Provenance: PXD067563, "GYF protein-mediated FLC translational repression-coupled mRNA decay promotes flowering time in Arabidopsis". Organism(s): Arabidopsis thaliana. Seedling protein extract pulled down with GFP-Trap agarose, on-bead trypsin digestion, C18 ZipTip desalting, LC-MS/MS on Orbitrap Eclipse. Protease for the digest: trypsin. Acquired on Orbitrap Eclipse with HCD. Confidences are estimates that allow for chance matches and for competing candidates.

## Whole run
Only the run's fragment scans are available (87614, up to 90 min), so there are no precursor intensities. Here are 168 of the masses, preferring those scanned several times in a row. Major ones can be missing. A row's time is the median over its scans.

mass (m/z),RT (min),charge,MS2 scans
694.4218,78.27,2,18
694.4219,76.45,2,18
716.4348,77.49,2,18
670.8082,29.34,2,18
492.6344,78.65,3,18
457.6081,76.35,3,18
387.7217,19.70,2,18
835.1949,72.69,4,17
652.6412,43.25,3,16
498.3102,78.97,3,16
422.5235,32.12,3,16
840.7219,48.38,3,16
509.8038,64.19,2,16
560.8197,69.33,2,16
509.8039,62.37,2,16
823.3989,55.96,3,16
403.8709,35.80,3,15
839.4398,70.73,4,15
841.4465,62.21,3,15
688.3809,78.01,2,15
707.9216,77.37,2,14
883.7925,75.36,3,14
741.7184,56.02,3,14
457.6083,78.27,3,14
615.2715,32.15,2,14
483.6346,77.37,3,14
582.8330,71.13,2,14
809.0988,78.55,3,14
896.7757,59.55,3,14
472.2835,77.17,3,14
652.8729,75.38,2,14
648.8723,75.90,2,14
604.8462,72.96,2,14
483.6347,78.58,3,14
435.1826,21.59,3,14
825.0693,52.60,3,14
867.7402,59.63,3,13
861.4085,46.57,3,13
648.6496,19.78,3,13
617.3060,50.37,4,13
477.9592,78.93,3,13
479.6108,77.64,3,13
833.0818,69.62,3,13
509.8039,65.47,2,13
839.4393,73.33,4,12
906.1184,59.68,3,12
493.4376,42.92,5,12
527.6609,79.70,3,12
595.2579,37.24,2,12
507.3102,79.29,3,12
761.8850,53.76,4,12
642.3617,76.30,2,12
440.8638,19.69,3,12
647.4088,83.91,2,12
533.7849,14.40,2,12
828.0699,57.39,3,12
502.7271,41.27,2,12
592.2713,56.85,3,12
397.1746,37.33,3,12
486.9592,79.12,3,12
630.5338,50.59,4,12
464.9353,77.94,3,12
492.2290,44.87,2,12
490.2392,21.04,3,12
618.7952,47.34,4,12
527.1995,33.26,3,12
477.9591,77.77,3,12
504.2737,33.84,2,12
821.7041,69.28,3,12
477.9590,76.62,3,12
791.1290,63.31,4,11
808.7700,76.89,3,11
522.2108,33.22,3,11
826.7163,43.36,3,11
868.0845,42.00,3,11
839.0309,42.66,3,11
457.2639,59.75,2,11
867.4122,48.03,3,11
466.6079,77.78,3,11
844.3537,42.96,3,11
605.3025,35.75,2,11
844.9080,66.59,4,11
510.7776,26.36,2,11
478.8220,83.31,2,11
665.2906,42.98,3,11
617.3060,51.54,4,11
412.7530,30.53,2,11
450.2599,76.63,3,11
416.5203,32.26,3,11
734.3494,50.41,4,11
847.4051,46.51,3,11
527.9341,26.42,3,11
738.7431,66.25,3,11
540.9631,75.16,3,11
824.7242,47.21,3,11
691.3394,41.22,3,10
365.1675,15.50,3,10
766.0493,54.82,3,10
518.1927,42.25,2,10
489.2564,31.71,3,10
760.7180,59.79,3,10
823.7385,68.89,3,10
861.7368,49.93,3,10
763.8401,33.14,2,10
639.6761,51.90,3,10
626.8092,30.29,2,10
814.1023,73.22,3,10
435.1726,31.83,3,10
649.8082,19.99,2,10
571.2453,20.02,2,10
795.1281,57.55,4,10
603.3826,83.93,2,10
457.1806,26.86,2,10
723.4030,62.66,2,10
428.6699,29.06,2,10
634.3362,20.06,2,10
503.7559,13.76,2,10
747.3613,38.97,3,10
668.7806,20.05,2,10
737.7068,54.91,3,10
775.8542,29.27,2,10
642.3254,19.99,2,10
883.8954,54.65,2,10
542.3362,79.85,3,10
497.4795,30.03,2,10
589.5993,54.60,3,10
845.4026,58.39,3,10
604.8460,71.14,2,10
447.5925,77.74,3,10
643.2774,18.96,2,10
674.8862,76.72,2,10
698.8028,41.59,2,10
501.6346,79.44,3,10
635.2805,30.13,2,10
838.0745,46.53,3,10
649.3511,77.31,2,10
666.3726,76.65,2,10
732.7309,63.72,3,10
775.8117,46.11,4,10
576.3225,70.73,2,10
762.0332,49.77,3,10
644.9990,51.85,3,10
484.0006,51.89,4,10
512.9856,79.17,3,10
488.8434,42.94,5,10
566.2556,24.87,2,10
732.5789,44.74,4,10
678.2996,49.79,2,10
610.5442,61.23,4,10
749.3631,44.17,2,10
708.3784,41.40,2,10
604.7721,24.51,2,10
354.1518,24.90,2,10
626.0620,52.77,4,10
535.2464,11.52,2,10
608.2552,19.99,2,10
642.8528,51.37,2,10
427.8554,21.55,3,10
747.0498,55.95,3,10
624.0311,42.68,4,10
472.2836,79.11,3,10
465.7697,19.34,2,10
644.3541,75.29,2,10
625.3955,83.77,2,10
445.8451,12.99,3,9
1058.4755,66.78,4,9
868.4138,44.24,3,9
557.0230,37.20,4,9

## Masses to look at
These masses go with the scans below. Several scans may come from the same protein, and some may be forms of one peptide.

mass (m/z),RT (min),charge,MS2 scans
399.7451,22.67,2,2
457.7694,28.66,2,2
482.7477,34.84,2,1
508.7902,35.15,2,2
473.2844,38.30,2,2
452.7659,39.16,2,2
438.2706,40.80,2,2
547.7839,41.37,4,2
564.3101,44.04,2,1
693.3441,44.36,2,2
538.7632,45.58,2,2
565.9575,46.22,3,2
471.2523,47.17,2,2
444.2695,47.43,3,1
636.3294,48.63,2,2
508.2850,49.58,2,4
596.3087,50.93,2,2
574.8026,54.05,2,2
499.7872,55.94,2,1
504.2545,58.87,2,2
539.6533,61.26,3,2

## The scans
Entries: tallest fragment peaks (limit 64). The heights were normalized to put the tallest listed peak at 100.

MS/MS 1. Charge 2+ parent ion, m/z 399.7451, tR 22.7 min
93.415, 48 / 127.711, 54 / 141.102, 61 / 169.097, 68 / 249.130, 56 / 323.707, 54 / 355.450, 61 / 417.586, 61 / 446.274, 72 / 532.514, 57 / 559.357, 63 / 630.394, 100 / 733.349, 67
Ion assignments: 446.274 (y4); 559.357 (y5 +L); 630.394 (y6 +A); 169.097 (b2 +AP); 141.102 (a2)
Best match: APALAVTR, fairly high, 90%

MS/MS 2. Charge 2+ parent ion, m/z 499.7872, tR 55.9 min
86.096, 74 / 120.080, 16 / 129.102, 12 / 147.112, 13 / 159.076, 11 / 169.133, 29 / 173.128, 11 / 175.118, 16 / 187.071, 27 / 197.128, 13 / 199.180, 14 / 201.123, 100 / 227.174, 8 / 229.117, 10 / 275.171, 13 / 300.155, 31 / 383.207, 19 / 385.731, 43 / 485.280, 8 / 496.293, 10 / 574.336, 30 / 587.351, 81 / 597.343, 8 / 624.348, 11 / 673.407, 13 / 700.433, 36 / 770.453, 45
Ion assignments: 147.112 (y1 +K); 275.171 (y2 +Q); 574.336 (y4 +WL); 673.407 (y5 +V); 770.453 (y6 +P); 385.731 (y6++); 229.117 (b2 +DL); 129.102 (y1-H2O); 201.123 (a2); 169.133 (internal PV-CO); 197.128 (internal PV); 383.207 (internal PVW); 496.293 (internal LPVW); 624.348 (internal PVWLQ); 86.096 (L/I immonium)
Best match: DLPVWLQK, high, 98%

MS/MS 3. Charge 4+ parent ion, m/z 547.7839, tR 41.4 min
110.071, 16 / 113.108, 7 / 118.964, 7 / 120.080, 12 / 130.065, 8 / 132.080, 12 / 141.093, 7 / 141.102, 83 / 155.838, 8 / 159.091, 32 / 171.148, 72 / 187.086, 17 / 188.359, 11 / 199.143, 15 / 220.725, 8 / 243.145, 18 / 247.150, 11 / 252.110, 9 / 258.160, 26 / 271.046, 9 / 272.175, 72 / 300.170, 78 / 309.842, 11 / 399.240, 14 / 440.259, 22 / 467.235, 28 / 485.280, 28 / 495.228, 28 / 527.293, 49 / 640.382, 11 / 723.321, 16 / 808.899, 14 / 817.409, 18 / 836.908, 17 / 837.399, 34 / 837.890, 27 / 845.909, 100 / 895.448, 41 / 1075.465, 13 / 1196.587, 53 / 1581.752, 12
Ion assignments: 440.259 (y4); 527.293 (y5 +S); 640.382 (y6 +L); 1196.587 (y11); 817.409 (y15++); 845.909 (y16++ +G); 895.448 (y17++ +V); 300.170 (b2 +IW); 399.240 (b3 +V); 808.899 (y15-NH3++); 836.908 (y16-H2O++); 837.399 (y16-NH3++); 272.175 (a2); 171.148 (internal VV-CO); 199.143 (internal VV); 252.110 (internal NH); 110.071 (H immonium); 159.091 (W immonium)
Best match: IWVVGSVNHPEESNLSGHVK, fairly high, 90%

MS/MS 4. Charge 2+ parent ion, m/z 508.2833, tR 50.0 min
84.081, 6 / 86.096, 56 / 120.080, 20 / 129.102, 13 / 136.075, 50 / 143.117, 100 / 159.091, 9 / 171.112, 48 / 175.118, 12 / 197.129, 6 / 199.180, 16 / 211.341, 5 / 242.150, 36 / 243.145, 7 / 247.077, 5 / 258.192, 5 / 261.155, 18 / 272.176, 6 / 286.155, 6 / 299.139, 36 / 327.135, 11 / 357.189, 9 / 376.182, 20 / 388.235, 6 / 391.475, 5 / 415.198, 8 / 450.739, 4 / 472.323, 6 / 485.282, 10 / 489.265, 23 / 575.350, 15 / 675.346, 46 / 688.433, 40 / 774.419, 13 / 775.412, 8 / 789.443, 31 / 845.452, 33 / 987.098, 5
Ion assignments: 261.155 (y2 +NK); 376.182 (y3 +D); 489.265 (y4 +L); 675.346 (y5 +W); 774.419 (y6 +V); 845.452 (y7 +A); 171.112 (b2 +GI); 242.150 (b3 +A); 129.102 (y1-H2O); 243.145 (y2-H2O); 143.117 (a2); 286.155 (internal VW); 357.189 (internal AVW); 415.198 (internal WLD); 84.081 (K-NH3 immonium); 86.096 (L/I immonium); 159.091 (W immonium)
Best match: GIAVWLDNK, high, 99%

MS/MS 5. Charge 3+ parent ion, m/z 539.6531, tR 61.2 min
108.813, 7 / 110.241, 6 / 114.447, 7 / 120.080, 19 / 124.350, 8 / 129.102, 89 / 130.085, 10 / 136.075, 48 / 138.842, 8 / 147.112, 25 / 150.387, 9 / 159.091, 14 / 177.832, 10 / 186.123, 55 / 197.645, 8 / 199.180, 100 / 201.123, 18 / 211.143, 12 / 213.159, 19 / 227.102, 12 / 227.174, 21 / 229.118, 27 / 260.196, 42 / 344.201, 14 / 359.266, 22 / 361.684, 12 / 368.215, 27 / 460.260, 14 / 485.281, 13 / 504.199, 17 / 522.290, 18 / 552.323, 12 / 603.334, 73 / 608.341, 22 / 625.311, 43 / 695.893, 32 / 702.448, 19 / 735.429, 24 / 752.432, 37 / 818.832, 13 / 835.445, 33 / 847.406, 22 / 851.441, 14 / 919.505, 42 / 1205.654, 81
Ion assignments: 147.112 (y1 +K); 260.196 (y2 +L); 359.266 (y3 +V); 702.448 (y6 +VMI); 1205.654 (y10); 603.334 (y10++); 695.893 (y12++ +GK); 227.174 (b2 +II); 752.432 (b7); 129.102 (y1-H2O); 130.085 (y1-NH3); 197.645 (b4-H2O++); 199.180 (a2); 186.123 (internal GK); 213.159 (internal IV); 227.102 (internal PE); 344.201 (internal VMI); 136.075 (Y immonium)
Best match: IIGKPENYVMIVLK, high, 99%

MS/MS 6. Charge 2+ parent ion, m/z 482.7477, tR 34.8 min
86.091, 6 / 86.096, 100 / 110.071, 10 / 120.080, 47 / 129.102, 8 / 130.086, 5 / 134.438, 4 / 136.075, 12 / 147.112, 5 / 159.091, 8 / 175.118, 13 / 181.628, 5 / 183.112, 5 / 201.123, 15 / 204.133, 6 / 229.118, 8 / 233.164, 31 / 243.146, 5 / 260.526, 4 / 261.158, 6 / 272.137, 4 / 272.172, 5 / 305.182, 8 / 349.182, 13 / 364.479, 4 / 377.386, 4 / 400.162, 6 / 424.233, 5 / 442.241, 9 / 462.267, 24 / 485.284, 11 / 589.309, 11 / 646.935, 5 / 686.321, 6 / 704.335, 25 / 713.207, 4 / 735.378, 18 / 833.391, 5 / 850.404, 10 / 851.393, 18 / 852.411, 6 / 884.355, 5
Ion assignments: 147.112 (y1 +K); 204.133 (y2 +G); 305.182 (y3 +T); 442.241 (y4 +H); 589.309 (y5 +F); 704.335 (y6 +D); 851.393 (y7 +F); 261.158 (b2 +LF); 129.102 (y1-H2O); 130.086 (y1-NH3); 424.233 (y4-H2O); 686.321 (y6-H2O); 833.391 (y7-H2O); 243.146 (b2-H2O); 233.164 (a2); 400.162 (internal DFH); 86.096 (L/I immonium); 110.071 (H immonium); 120.080 (F immonium)
Best match: LFDFHTGK, high, 99%

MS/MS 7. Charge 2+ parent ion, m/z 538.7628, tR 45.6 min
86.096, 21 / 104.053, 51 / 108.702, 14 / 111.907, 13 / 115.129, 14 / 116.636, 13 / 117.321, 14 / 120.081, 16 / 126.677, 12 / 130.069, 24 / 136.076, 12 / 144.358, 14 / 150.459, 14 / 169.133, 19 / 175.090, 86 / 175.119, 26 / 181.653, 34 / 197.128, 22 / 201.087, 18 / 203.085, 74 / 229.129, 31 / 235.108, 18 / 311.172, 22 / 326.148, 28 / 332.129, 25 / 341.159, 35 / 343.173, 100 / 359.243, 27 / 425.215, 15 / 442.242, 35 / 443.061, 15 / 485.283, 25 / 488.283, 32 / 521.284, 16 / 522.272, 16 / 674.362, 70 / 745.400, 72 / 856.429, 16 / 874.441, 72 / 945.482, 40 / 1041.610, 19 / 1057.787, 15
Ion assignments: 175.119 (y1 +R); 359.243 (y3 +AL); 488.283 (y4 +E); 674.362 (y5 +W); 745.400 (y6 +A); 874.441 (y7 +E); 945.482 (y8 +A); 203.085 (b2 +MA); 332.129 (b3 +E); 856.429 (y7-H2O); 175.090 (a2); 201.087 (internal AE); 86.096 (L/I immonium); 104.053 (M immonium)
Best match: MAEAWEALR, high, 99%

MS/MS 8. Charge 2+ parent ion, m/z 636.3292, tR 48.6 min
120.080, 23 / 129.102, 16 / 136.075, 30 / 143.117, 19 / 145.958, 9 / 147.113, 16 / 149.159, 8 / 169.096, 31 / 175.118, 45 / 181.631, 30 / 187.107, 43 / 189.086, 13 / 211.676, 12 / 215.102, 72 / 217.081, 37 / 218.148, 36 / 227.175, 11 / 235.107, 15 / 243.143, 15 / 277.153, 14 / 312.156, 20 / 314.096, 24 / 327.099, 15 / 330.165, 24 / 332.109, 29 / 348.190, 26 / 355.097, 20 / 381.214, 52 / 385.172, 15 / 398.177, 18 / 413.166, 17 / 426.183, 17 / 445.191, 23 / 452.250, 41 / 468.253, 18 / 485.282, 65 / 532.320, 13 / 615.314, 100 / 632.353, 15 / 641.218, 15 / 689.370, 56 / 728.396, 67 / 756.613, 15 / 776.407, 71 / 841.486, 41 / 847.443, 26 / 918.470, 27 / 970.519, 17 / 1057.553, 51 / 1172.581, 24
Ion assignments: 147.113 (y1 +K); 218.148 (y2 +A); 381.214 (y3 +Y); 452.250 (y4 +A); 615.314 (y5 +Y); 728.396 (y6 +I); 841.486 (y7 +L); 970.519 (y8 +E); 1057.553 (y9 +S); 1172.581 (y10 +D); 215.102 (b2 +VD); 129.102 (y1-H2O); 413.166 (b4-H2O); 187.107 (a2); 189.086 (internal SE-CO); 217.081 (internal SE); 227.175 (internal LI); 235.107 (internal YA); 277.153 (internal IY); 312.156 (internal SEL-H2O); 314.096 (internal DSE-H2O); 330.165 (internal SEL); 332.109 (internal DSE); 348.190 (internal IYA); 445.191 (internal DSEL); 136.075 (Y immonium)
Best match: VDSELIYAYAK, high, 99%

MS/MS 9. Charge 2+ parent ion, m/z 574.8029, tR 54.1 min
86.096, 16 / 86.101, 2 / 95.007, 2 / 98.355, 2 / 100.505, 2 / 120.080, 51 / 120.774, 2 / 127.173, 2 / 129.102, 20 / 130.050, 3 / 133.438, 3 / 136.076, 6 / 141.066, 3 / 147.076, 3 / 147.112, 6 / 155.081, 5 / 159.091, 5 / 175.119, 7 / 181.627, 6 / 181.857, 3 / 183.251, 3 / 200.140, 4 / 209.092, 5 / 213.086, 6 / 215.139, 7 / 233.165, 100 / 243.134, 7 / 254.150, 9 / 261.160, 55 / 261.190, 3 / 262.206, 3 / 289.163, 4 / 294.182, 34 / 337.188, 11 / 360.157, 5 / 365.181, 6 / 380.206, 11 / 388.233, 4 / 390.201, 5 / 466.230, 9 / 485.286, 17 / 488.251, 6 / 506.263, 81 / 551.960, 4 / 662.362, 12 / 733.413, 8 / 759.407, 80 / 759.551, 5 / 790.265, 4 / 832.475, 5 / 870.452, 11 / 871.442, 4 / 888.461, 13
Ion assignments: 147.112 (y1 +K); 294.182 (y2 +F); 506.263 (y4 +PD); 662.362 (y6 +GV); 759.407 (y7 +P); 380.206 (y7++); 888.461 (y8 +E); 261.160 (b2 +FL); 390.201 (b3 +E); 129.102 (y1-H2O); 488.251 (y4-H2O); 233.165 (a2); 155.081 (internal PG); 213.086 (internal PD); 215.139 (internal LE-CO); 243.134 (internal LE); 254.150 (internal PGV); 360.157 (internal PDF); 466.230 (internal PGVPD); 86.096 (L/I immonium); 120.080 (F immonium)
Best match: FLEPGVPDFK, high, 99%

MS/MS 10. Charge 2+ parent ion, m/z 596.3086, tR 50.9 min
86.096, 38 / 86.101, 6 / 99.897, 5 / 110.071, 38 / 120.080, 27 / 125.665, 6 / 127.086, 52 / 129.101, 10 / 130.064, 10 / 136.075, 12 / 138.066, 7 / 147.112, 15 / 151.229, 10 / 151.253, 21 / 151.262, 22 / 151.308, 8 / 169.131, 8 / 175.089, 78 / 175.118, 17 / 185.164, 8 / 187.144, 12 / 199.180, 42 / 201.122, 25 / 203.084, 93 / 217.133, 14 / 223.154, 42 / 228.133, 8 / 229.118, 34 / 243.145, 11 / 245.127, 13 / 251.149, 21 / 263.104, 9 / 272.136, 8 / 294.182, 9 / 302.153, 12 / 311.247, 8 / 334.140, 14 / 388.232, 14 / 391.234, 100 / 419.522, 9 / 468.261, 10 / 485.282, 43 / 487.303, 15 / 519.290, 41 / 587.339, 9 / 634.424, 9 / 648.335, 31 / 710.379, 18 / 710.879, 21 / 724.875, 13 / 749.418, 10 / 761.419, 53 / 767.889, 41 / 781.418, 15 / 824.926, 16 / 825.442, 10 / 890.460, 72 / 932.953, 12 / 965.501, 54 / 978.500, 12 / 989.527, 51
Ion assignments: 147.112 (y1 +K); 294.182 (y2 +F); 391.234 (y3 +P); 519.290 (y5 +GA); 648.335 (y6 +E); 761.419 (y7 +L); 890.460 (y8 +E); 989.527 (y9 +V); 203.084 (b2 +AM); 302.153 (b3 +V); 129.101 (y1-H2O); 175.089 (a2); 201.122 (internal VE-CO); 217.133 (internal PF-CO); 229.118 (internal VE); 245.127 (internal PF); 86.096 (L/I immonium); 120.080 (F immonium)
Best match: AMVELEGAPFK, high, 99%

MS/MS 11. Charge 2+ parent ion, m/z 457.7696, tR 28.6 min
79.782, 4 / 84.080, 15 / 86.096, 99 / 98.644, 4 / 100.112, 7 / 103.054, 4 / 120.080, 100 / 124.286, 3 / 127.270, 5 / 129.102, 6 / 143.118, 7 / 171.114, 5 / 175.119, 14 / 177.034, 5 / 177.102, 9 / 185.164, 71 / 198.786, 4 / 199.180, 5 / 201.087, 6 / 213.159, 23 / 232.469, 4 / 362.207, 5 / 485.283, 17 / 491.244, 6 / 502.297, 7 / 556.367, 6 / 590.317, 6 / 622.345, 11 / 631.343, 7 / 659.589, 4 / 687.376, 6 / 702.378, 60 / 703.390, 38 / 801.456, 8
Ion assignments: 175.119 (y1 +R); 502.297 (y4 +EVV); 631.343 (y5 +E); 702.378 (y6 +A); 213.159 (b2 +LV); 185.164 (a2); 143.118 (internal VA-CO); 171.114 (internal VA); 201.087 (internal AE); 86.096 (L/I immonium)
Best match: LVAEEVVR, high, 99%

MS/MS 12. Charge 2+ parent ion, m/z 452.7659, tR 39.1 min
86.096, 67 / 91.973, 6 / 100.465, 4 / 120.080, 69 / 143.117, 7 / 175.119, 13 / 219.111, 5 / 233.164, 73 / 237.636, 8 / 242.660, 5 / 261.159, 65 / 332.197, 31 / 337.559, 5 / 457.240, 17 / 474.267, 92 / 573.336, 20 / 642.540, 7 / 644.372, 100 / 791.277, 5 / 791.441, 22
Ion assignments: 175.119 (y1 +R); 474.267 (y4 +PTT); 237.636 (y4++); 573.336 (y5 +V); 644.372 (y6 +A); 791.441 (y7 +F); 261.159 (b2 +LF); 332.197 (b3 +A); 457.240 (y4-NH3); 233.164 (a2); 219.111 (internal FA); 86.096 (L/I immonium); 120.080 (F immonium)
Best match: LFAVPTTR, high, 99%

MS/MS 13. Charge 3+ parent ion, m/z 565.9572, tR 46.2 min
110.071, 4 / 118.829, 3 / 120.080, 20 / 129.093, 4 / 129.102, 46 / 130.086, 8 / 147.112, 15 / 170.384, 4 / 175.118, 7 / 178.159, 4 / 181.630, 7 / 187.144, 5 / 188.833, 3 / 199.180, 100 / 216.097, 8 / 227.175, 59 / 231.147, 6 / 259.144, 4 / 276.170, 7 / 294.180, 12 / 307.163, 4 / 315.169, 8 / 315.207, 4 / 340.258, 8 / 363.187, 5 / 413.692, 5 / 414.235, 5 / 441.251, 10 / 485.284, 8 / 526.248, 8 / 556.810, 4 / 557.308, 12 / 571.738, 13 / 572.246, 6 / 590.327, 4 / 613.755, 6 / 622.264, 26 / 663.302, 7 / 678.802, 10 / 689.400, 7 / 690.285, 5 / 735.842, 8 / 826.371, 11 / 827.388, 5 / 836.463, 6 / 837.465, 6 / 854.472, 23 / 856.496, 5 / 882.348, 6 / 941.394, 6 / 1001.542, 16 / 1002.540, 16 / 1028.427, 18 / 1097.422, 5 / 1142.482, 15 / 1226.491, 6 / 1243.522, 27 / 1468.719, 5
Ion assignments: 147.112 (y1 +K); 363.187 (y3 +TD); 526.248 (y4 +Y); 663.302 (y5 +H); 826.371 (y6 +Y); 413.692 (y6++); 941.394 (y7 +D); 1028.427 (y8 +S); 1142.482 (y9 +N); 571.738 (y9++); 1243.522 (y10 +T); 622.264 (y10++); 678.802 (y11++ +I); 227.175 (b2 +LL); 340.258 (b3 +L); 129.102 (y1-H2O); 130.086 (y1-NH3); 1226.491 (y10-NH3); 613.755 (y10-NH3++); 199.180 (a2); 216.097 (internal TN); 110.071 (H immonium)
Best match: LLLITNSDYHYTDK, high, 99%
Probably mixed in: KFTNVVFFK/2 at m/z 565.32, with 276.170 (b2); 294.180 (y2); 441.251 (y3); 590.327 (b5); 689.400 (b6); 836.463 (b7); 854.472 (y7); 1001.542 (y8)

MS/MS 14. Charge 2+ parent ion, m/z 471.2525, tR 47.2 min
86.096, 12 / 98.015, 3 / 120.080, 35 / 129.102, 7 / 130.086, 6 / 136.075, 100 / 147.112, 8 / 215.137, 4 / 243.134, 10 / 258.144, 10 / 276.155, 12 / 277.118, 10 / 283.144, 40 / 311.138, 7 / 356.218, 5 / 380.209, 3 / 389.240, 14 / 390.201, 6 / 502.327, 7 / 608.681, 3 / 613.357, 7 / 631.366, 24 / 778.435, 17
Ion assignments: 147.112 (y1 +K); 276.155 (y2 +E); 389.240 (y3 +L); 502.327 (y4 +I); 631.366 (y5 +E); 778.435 (y6 +F); 311.138 (b2 +YF); 129.102 (y1-H2O); 130.086 (y1-NH3); 258.144 (y2-H2O); 613.357 (y5-H2O); 283.144 (a2); 215.137 (internal EI-CO); 243.134 (internal EI); 277.118 (internal FE); 356.218 (internal EIL); 390.201 (internal FEI); 86.096 (L/I immonium); 120.080 (F immonium); 136.075 (Y immonium)
Best match: YFEILEK, high, 99%

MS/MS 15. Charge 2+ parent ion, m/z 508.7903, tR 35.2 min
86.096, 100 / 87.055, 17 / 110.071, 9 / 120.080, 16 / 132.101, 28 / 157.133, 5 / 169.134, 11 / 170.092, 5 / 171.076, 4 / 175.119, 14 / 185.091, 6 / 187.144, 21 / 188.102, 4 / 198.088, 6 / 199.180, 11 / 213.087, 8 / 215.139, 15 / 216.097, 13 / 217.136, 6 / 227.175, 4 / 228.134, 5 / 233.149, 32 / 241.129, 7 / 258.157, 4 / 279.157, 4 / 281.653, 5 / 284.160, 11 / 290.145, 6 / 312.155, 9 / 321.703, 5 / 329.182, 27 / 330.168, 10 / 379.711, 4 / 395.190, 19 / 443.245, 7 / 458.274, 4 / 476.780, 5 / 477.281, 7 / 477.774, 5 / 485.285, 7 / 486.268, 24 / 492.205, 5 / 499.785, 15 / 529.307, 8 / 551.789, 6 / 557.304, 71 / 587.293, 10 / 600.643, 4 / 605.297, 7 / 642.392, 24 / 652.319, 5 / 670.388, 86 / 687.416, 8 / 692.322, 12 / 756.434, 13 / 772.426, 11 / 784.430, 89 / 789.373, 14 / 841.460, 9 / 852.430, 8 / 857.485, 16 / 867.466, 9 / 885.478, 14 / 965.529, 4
Ion assignments: 132.101 (y1 +I); 233.149 (y2 +T); 258.157 (b2 +TR); 486.268 (b4 +VE); 557.304 (b5 +A); 279.157 (b5++); 670.388 (b6 +L); 784.430 (b7 +N); 885.478 (b8 +T); 443.245 (b8++); 215.139 (y2-H2O); 329.182 (y3-H2O); 330.168 (y3-NH3); 241.129 (b2-NH3); 867.466 (b8-H2O); 458.274 (a4); 529.307 (a5); 642.392 (a6); 756.434 (a7); 857.485 (a8); 499.785 (parent-H2O++); 188.102 (internal NT-CO); 198.088 (internal NT-H2O); 216.097 (internal NT); 228.134 (internal LN); 86.096 (L/I immonium); 87.055 (N immonium)
Best match: TRVEALNTI, high, 99%

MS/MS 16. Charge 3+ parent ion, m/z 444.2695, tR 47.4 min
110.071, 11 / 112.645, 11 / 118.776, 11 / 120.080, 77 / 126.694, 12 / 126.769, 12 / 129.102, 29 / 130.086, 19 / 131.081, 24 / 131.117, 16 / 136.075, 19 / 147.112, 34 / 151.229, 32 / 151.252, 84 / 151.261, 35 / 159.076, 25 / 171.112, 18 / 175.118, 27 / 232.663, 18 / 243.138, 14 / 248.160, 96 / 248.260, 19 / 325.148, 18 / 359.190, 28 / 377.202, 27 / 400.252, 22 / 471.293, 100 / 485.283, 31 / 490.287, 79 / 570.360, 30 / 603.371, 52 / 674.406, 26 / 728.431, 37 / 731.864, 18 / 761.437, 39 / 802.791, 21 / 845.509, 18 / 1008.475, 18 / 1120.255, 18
Ion assignments: 147.112 (y1 +K); 248.160 (y2 +T); 377.202 (y3 +E); 490.287 (y4 +L); 603.371 (y5 +I); 674.406 (y6 +A); 761.437 (y7 +S); 400.252 (b4); 471.293 (b5 +A); 570.360 (b6 +V); 728.431 (b8 +SA); 129.102 (y1-H2O); 130.086 (y1-NH3); 359.190 (y3-H2O); 131.081 (internal SA-CO); 159.076 (internal SA); 171.112 (internal AV)
Best match: KLSAAVSAILETK, high, 99%

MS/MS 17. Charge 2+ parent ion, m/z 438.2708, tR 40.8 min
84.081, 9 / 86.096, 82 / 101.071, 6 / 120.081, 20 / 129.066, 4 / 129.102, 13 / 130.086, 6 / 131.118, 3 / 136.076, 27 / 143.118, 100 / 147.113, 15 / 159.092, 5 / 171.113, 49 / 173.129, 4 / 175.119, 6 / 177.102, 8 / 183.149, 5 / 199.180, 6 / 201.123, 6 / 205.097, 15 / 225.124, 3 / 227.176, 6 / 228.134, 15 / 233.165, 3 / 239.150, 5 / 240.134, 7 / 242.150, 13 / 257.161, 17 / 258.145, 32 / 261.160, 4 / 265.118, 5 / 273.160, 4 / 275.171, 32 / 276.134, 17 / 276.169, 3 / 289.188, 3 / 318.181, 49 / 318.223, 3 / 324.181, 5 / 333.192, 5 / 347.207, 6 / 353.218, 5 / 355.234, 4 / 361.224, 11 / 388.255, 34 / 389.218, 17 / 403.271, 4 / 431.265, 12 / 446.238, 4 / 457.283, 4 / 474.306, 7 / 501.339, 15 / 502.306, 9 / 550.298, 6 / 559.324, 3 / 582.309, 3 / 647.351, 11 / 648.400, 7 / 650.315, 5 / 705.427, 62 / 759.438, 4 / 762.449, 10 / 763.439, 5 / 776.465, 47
Ion assignments: 147.113 (y1 +K); 289.188 (y3 +AA); 388.255 (y4 +V); 705.427 (y7 +GLF); 353.218 (y7++); 762.449 (y8 +G); 171.113 (b2 +IG); 228.134 (b3 +G); 129.102 (y1-H2O); 130.086 (y1-NH3); 201.123 (y2-NH3); 143.118 (a2); 233.165 (internal LF-CO); 242.150 (internal VAA); 261.160 (internal LF); 318.181 (internal GLF); 389.218 (internal FVAA); 431.265 (internal LFVA); 84.081 (K-NH3 immonium); 86.096 (L/I immonium); 120.081 (F immonium)
Best match: IGGLFVAAK, fairly high, 95%

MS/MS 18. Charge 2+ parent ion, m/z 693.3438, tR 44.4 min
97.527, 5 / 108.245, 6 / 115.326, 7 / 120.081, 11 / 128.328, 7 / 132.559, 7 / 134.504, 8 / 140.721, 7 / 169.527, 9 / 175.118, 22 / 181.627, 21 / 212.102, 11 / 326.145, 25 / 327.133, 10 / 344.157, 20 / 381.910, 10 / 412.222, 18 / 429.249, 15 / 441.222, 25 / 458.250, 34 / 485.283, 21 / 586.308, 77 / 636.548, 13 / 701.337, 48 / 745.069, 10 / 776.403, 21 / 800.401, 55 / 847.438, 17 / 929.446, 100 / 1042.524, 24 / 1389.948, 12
Ion assignments: 175.118 (y1 +R); 458.250 (y3 +PW); 586.308 (y5 +GA); 701.337 (y6 +D); 800.401 (y7 +V); 929.446 (y8 +E); 1042.524 (y9 +I); 344.157 (b4); 441.222 (y3-NH3); 212.102 (b3-H2O); 326.145 (b4-H2O); 327.133 (b4-NH3)
Best match: AGTNIEVDGAPWR, high, 99%

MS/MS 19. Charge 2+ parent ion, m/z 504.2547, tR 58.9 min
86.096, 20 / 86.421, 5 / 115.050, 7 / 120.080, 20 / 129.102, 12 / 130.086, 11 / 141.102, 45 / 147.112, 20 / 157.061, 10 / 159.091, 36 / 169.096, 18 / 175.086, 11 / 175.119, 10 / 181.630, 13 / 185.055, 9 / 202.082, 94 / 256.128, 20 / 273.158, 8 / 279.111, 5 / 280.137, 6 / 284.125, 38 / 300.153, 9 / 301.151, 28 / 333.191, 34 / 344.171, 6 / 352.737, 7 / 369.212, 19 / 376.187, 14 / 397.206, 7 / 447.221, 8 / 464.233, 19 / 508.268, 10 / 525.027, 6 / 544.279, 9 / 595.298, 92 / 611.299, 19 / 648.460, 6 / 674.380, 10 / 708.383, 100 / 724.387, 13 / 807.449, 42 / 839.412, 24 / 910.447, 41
Ion assignments: 147.112 (y1 +K); 333.191 (y2 +W); 464.233 (y3 +M); 611.299 (y4 +F); 724.387 (y5 +I); 839.412 (y6 +D); 910.447 (y7 +A); 169.096 (b2 +PA); 284.125 (b3 +D); 397.206 (b4 +I); 544.279 (b5 +F); 129.102 (y1-H2O); 130.086 (y1-NH3); 447.221 (y7-NH3++); 141.102 (a2); 256.128 (a3); 369.212 (a4); 300.153 (internal ADI); 376.187 (internal DIF); 86.096 (L/I immonium); 120.080 (F immonium); 159.091 (W immonium)
Best match: PADIFMWK, high, 99%

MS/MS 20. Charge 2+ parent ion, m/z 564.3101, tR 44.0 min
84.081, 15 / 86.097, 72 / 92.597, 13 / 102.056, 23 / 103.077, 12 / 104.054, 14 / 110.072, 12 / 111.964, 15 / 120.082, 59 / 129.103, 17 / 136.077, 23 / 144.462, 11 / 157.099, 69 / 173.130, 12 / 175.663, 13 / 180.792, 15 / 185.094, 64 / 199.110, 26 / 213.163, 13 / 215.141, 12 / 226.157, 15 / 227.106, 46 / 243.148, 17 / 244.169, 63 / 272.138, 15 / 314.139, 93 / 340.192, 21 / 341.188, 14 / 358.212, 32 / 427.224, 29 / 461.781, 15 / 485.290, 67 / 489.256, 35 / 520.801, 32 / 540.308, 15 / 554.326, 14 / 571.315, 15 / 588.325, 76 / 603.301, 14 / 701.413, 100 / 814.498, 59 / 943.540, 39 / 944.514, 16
Ion assignments: 244.169 (y2 +PK); 358.212 (y3 +N); 489.256 (y4 +M); 588.325 (y5 +V); 701.413 (y6 +L); 814.498 (y7 +L); 943.540 (y8 +E); 520.801 (y9++ +P); 185.094 (b2 +SP); 314.139 (b3 +E); 427.224 (b4 +L); 540.308 (b5 +L); 129.103 (y1-H2O); 226.157 (y2-H2O); 341.188 (y3-NH3); 157.099 (a2); 199.110 (internal PE-CO); 213.163 (internal LV); 227.106 (internal PE); 340.192 (internal PEL); 84.081 (K-NH3 immonium); 86.097 (L/I immonium); 102.056 (E immonium); 104.054 (M immonium)
Best match: SPELLVMNPK, high, 99%

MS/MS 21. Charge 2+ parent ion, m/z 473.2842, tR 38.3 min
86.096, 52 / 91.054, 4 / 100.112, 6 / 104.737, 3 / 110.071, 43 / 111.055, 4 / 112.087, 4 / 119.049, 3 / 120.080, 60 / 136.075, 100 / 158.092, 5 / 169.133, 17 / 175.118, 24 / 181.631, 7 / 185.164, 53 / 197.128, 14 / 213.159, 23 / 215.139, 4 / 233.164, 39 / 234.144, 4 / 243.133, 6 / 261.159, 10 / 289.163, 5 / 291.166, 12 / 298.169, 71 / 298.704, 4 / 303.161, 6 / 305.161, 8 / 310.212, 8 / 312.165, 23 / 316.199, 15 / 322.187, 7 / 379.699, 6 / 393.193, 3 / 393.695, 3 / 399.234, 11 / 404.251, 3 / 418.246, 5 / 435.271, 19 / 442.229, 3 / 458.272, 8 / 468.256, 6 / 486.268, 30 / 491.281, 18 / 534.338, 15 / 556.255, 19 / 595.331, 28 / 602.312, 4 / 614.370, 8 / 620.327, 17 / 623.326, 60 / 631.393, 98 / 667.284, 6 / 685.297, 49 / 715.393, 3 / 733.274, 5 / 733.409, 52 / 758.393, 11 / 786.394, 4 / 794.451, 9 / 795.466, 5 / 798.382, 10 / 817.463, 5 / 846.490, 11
Ion assignments: 234.144 (y2 +SK); 291.166 (y3 +G); 404.251 (y4 +L); 491.281 (y5 +S); 620.327 (y6 +E); 733.409 (y7 +L); 846.490 (y8 +L); 213.159 (b2 +VL); 602.312 (y6-H2O); 715.393 (y7-H2O); 185.164 (a2); 86.096 (L/I immonium)
Best match: VLLESLGSK, high, 99%
Probably mixed in: RLESHYPVLFR/3 at m/z 472.93, with 175.118 (y1); 322.187 (y2); 399.234 (b3); 435.271 (y3); 486.268 (b4); 534.338 (y4); 623.326 (b5); 631.393 (y5); 794.451 (y6)

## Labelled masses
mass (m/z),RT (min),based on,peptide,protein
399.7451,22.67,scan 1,APALAVTR,PFP-BETA1
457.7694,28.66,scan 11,LVAEEVVR,XIW1
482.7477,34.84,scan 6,LFDFHTGK,Serine-threonine kinase receptor-associated protein (A0A384KUR2)
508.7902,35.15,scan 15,TRVEALNTI,atpE
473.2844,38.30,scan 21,VLLESLGSK,DJ1F
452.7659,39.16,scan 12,LFAVPTTR,CYP84A1
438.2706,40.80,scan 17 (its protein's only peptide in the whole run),IGGLFVAAK,Similarity to glucose inhibited division protein B (Q9FGA0) (rests on one peptide)
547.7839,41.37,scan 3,IWVVGSVNHPEESNLSGHVK,XIW1
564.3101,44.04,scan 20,SPELLVMNPK,DJ1F
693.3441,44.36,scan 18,AGTNIEVDGAPWR,Elongation factor P (EF-P) family protein (A0A654F590)
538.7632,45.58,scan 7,MAEAWEALR,CINV1
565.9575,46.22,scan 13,LLLITNSDYHYTDK,K19E20.8
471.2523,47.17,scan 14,YFEILEK,At2g47250
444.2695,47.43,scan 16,KLSAAVSAILETK,hypothetical protein (A0A7G2F4B9)
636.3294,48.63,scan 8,VDSELIYAYAK,CHC2 (or a close relative)
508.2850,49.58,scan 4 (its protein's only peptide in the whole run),GIAVWLDNK,ALT3 (rests on one peptide)
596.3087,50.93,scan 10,AMVELEGAPFK,PFP-BETA1 (or a close relative)
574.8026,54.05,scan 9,FLEPGVPDFK,CYP84A1
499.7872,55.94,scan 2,DLPVWLQK,At2g47250
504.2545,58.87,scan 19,PADIFMWK,RTNLB1 (or a close relative)
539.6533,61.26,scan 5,IIGKPENYVMIVLK,hypothetical protein (A0A7G2F4B9)

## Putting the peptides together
- Scans 1 and 10: 2 peptides of Pyrophosphate--fructose 6-phosphate 1-phosphotransferase subunit beta 1 (PFP-BETA1, Q8W4M5). These scans cover residues 2-9 and 514-524 of its 566 residues. 1 of the peptides could also come from a close relative.
- Scans 2 and 14: 2 peptides of Probable pre-mRNA-splicing factor ATP-dependent RNA helicase DEAH3 (At2g47250, O22899). These scans cover residues 55-61 and 64-71 of its 729 residues.
- Scans 3 and 11: 2 peptides of Serine-threonine kinase receptor-associated protein (XIW1, Q9XI22). These scans cover residues 291-318 of its 333 residues.
- Scans 5 and 16: 2 peptides of hypothetical protein (AT9943_LOCUS18056, A0A7G2F4B9). These scans cover residues 625-638 and 670-682 of its 709 residues.
- Scans 9 and 12: 2 peptides of Cytochrome P450 84A1 (CYP84A1, Q42600). These scans cover residues 433-442 and 508-515 of its 520 residues.
- Scans 20 and 21: 2 peptides of DJ-1 protein homolog F (DJ1F, Q9M1G8). These scans cover residues 193-201 and 299-308 of its 399 residues.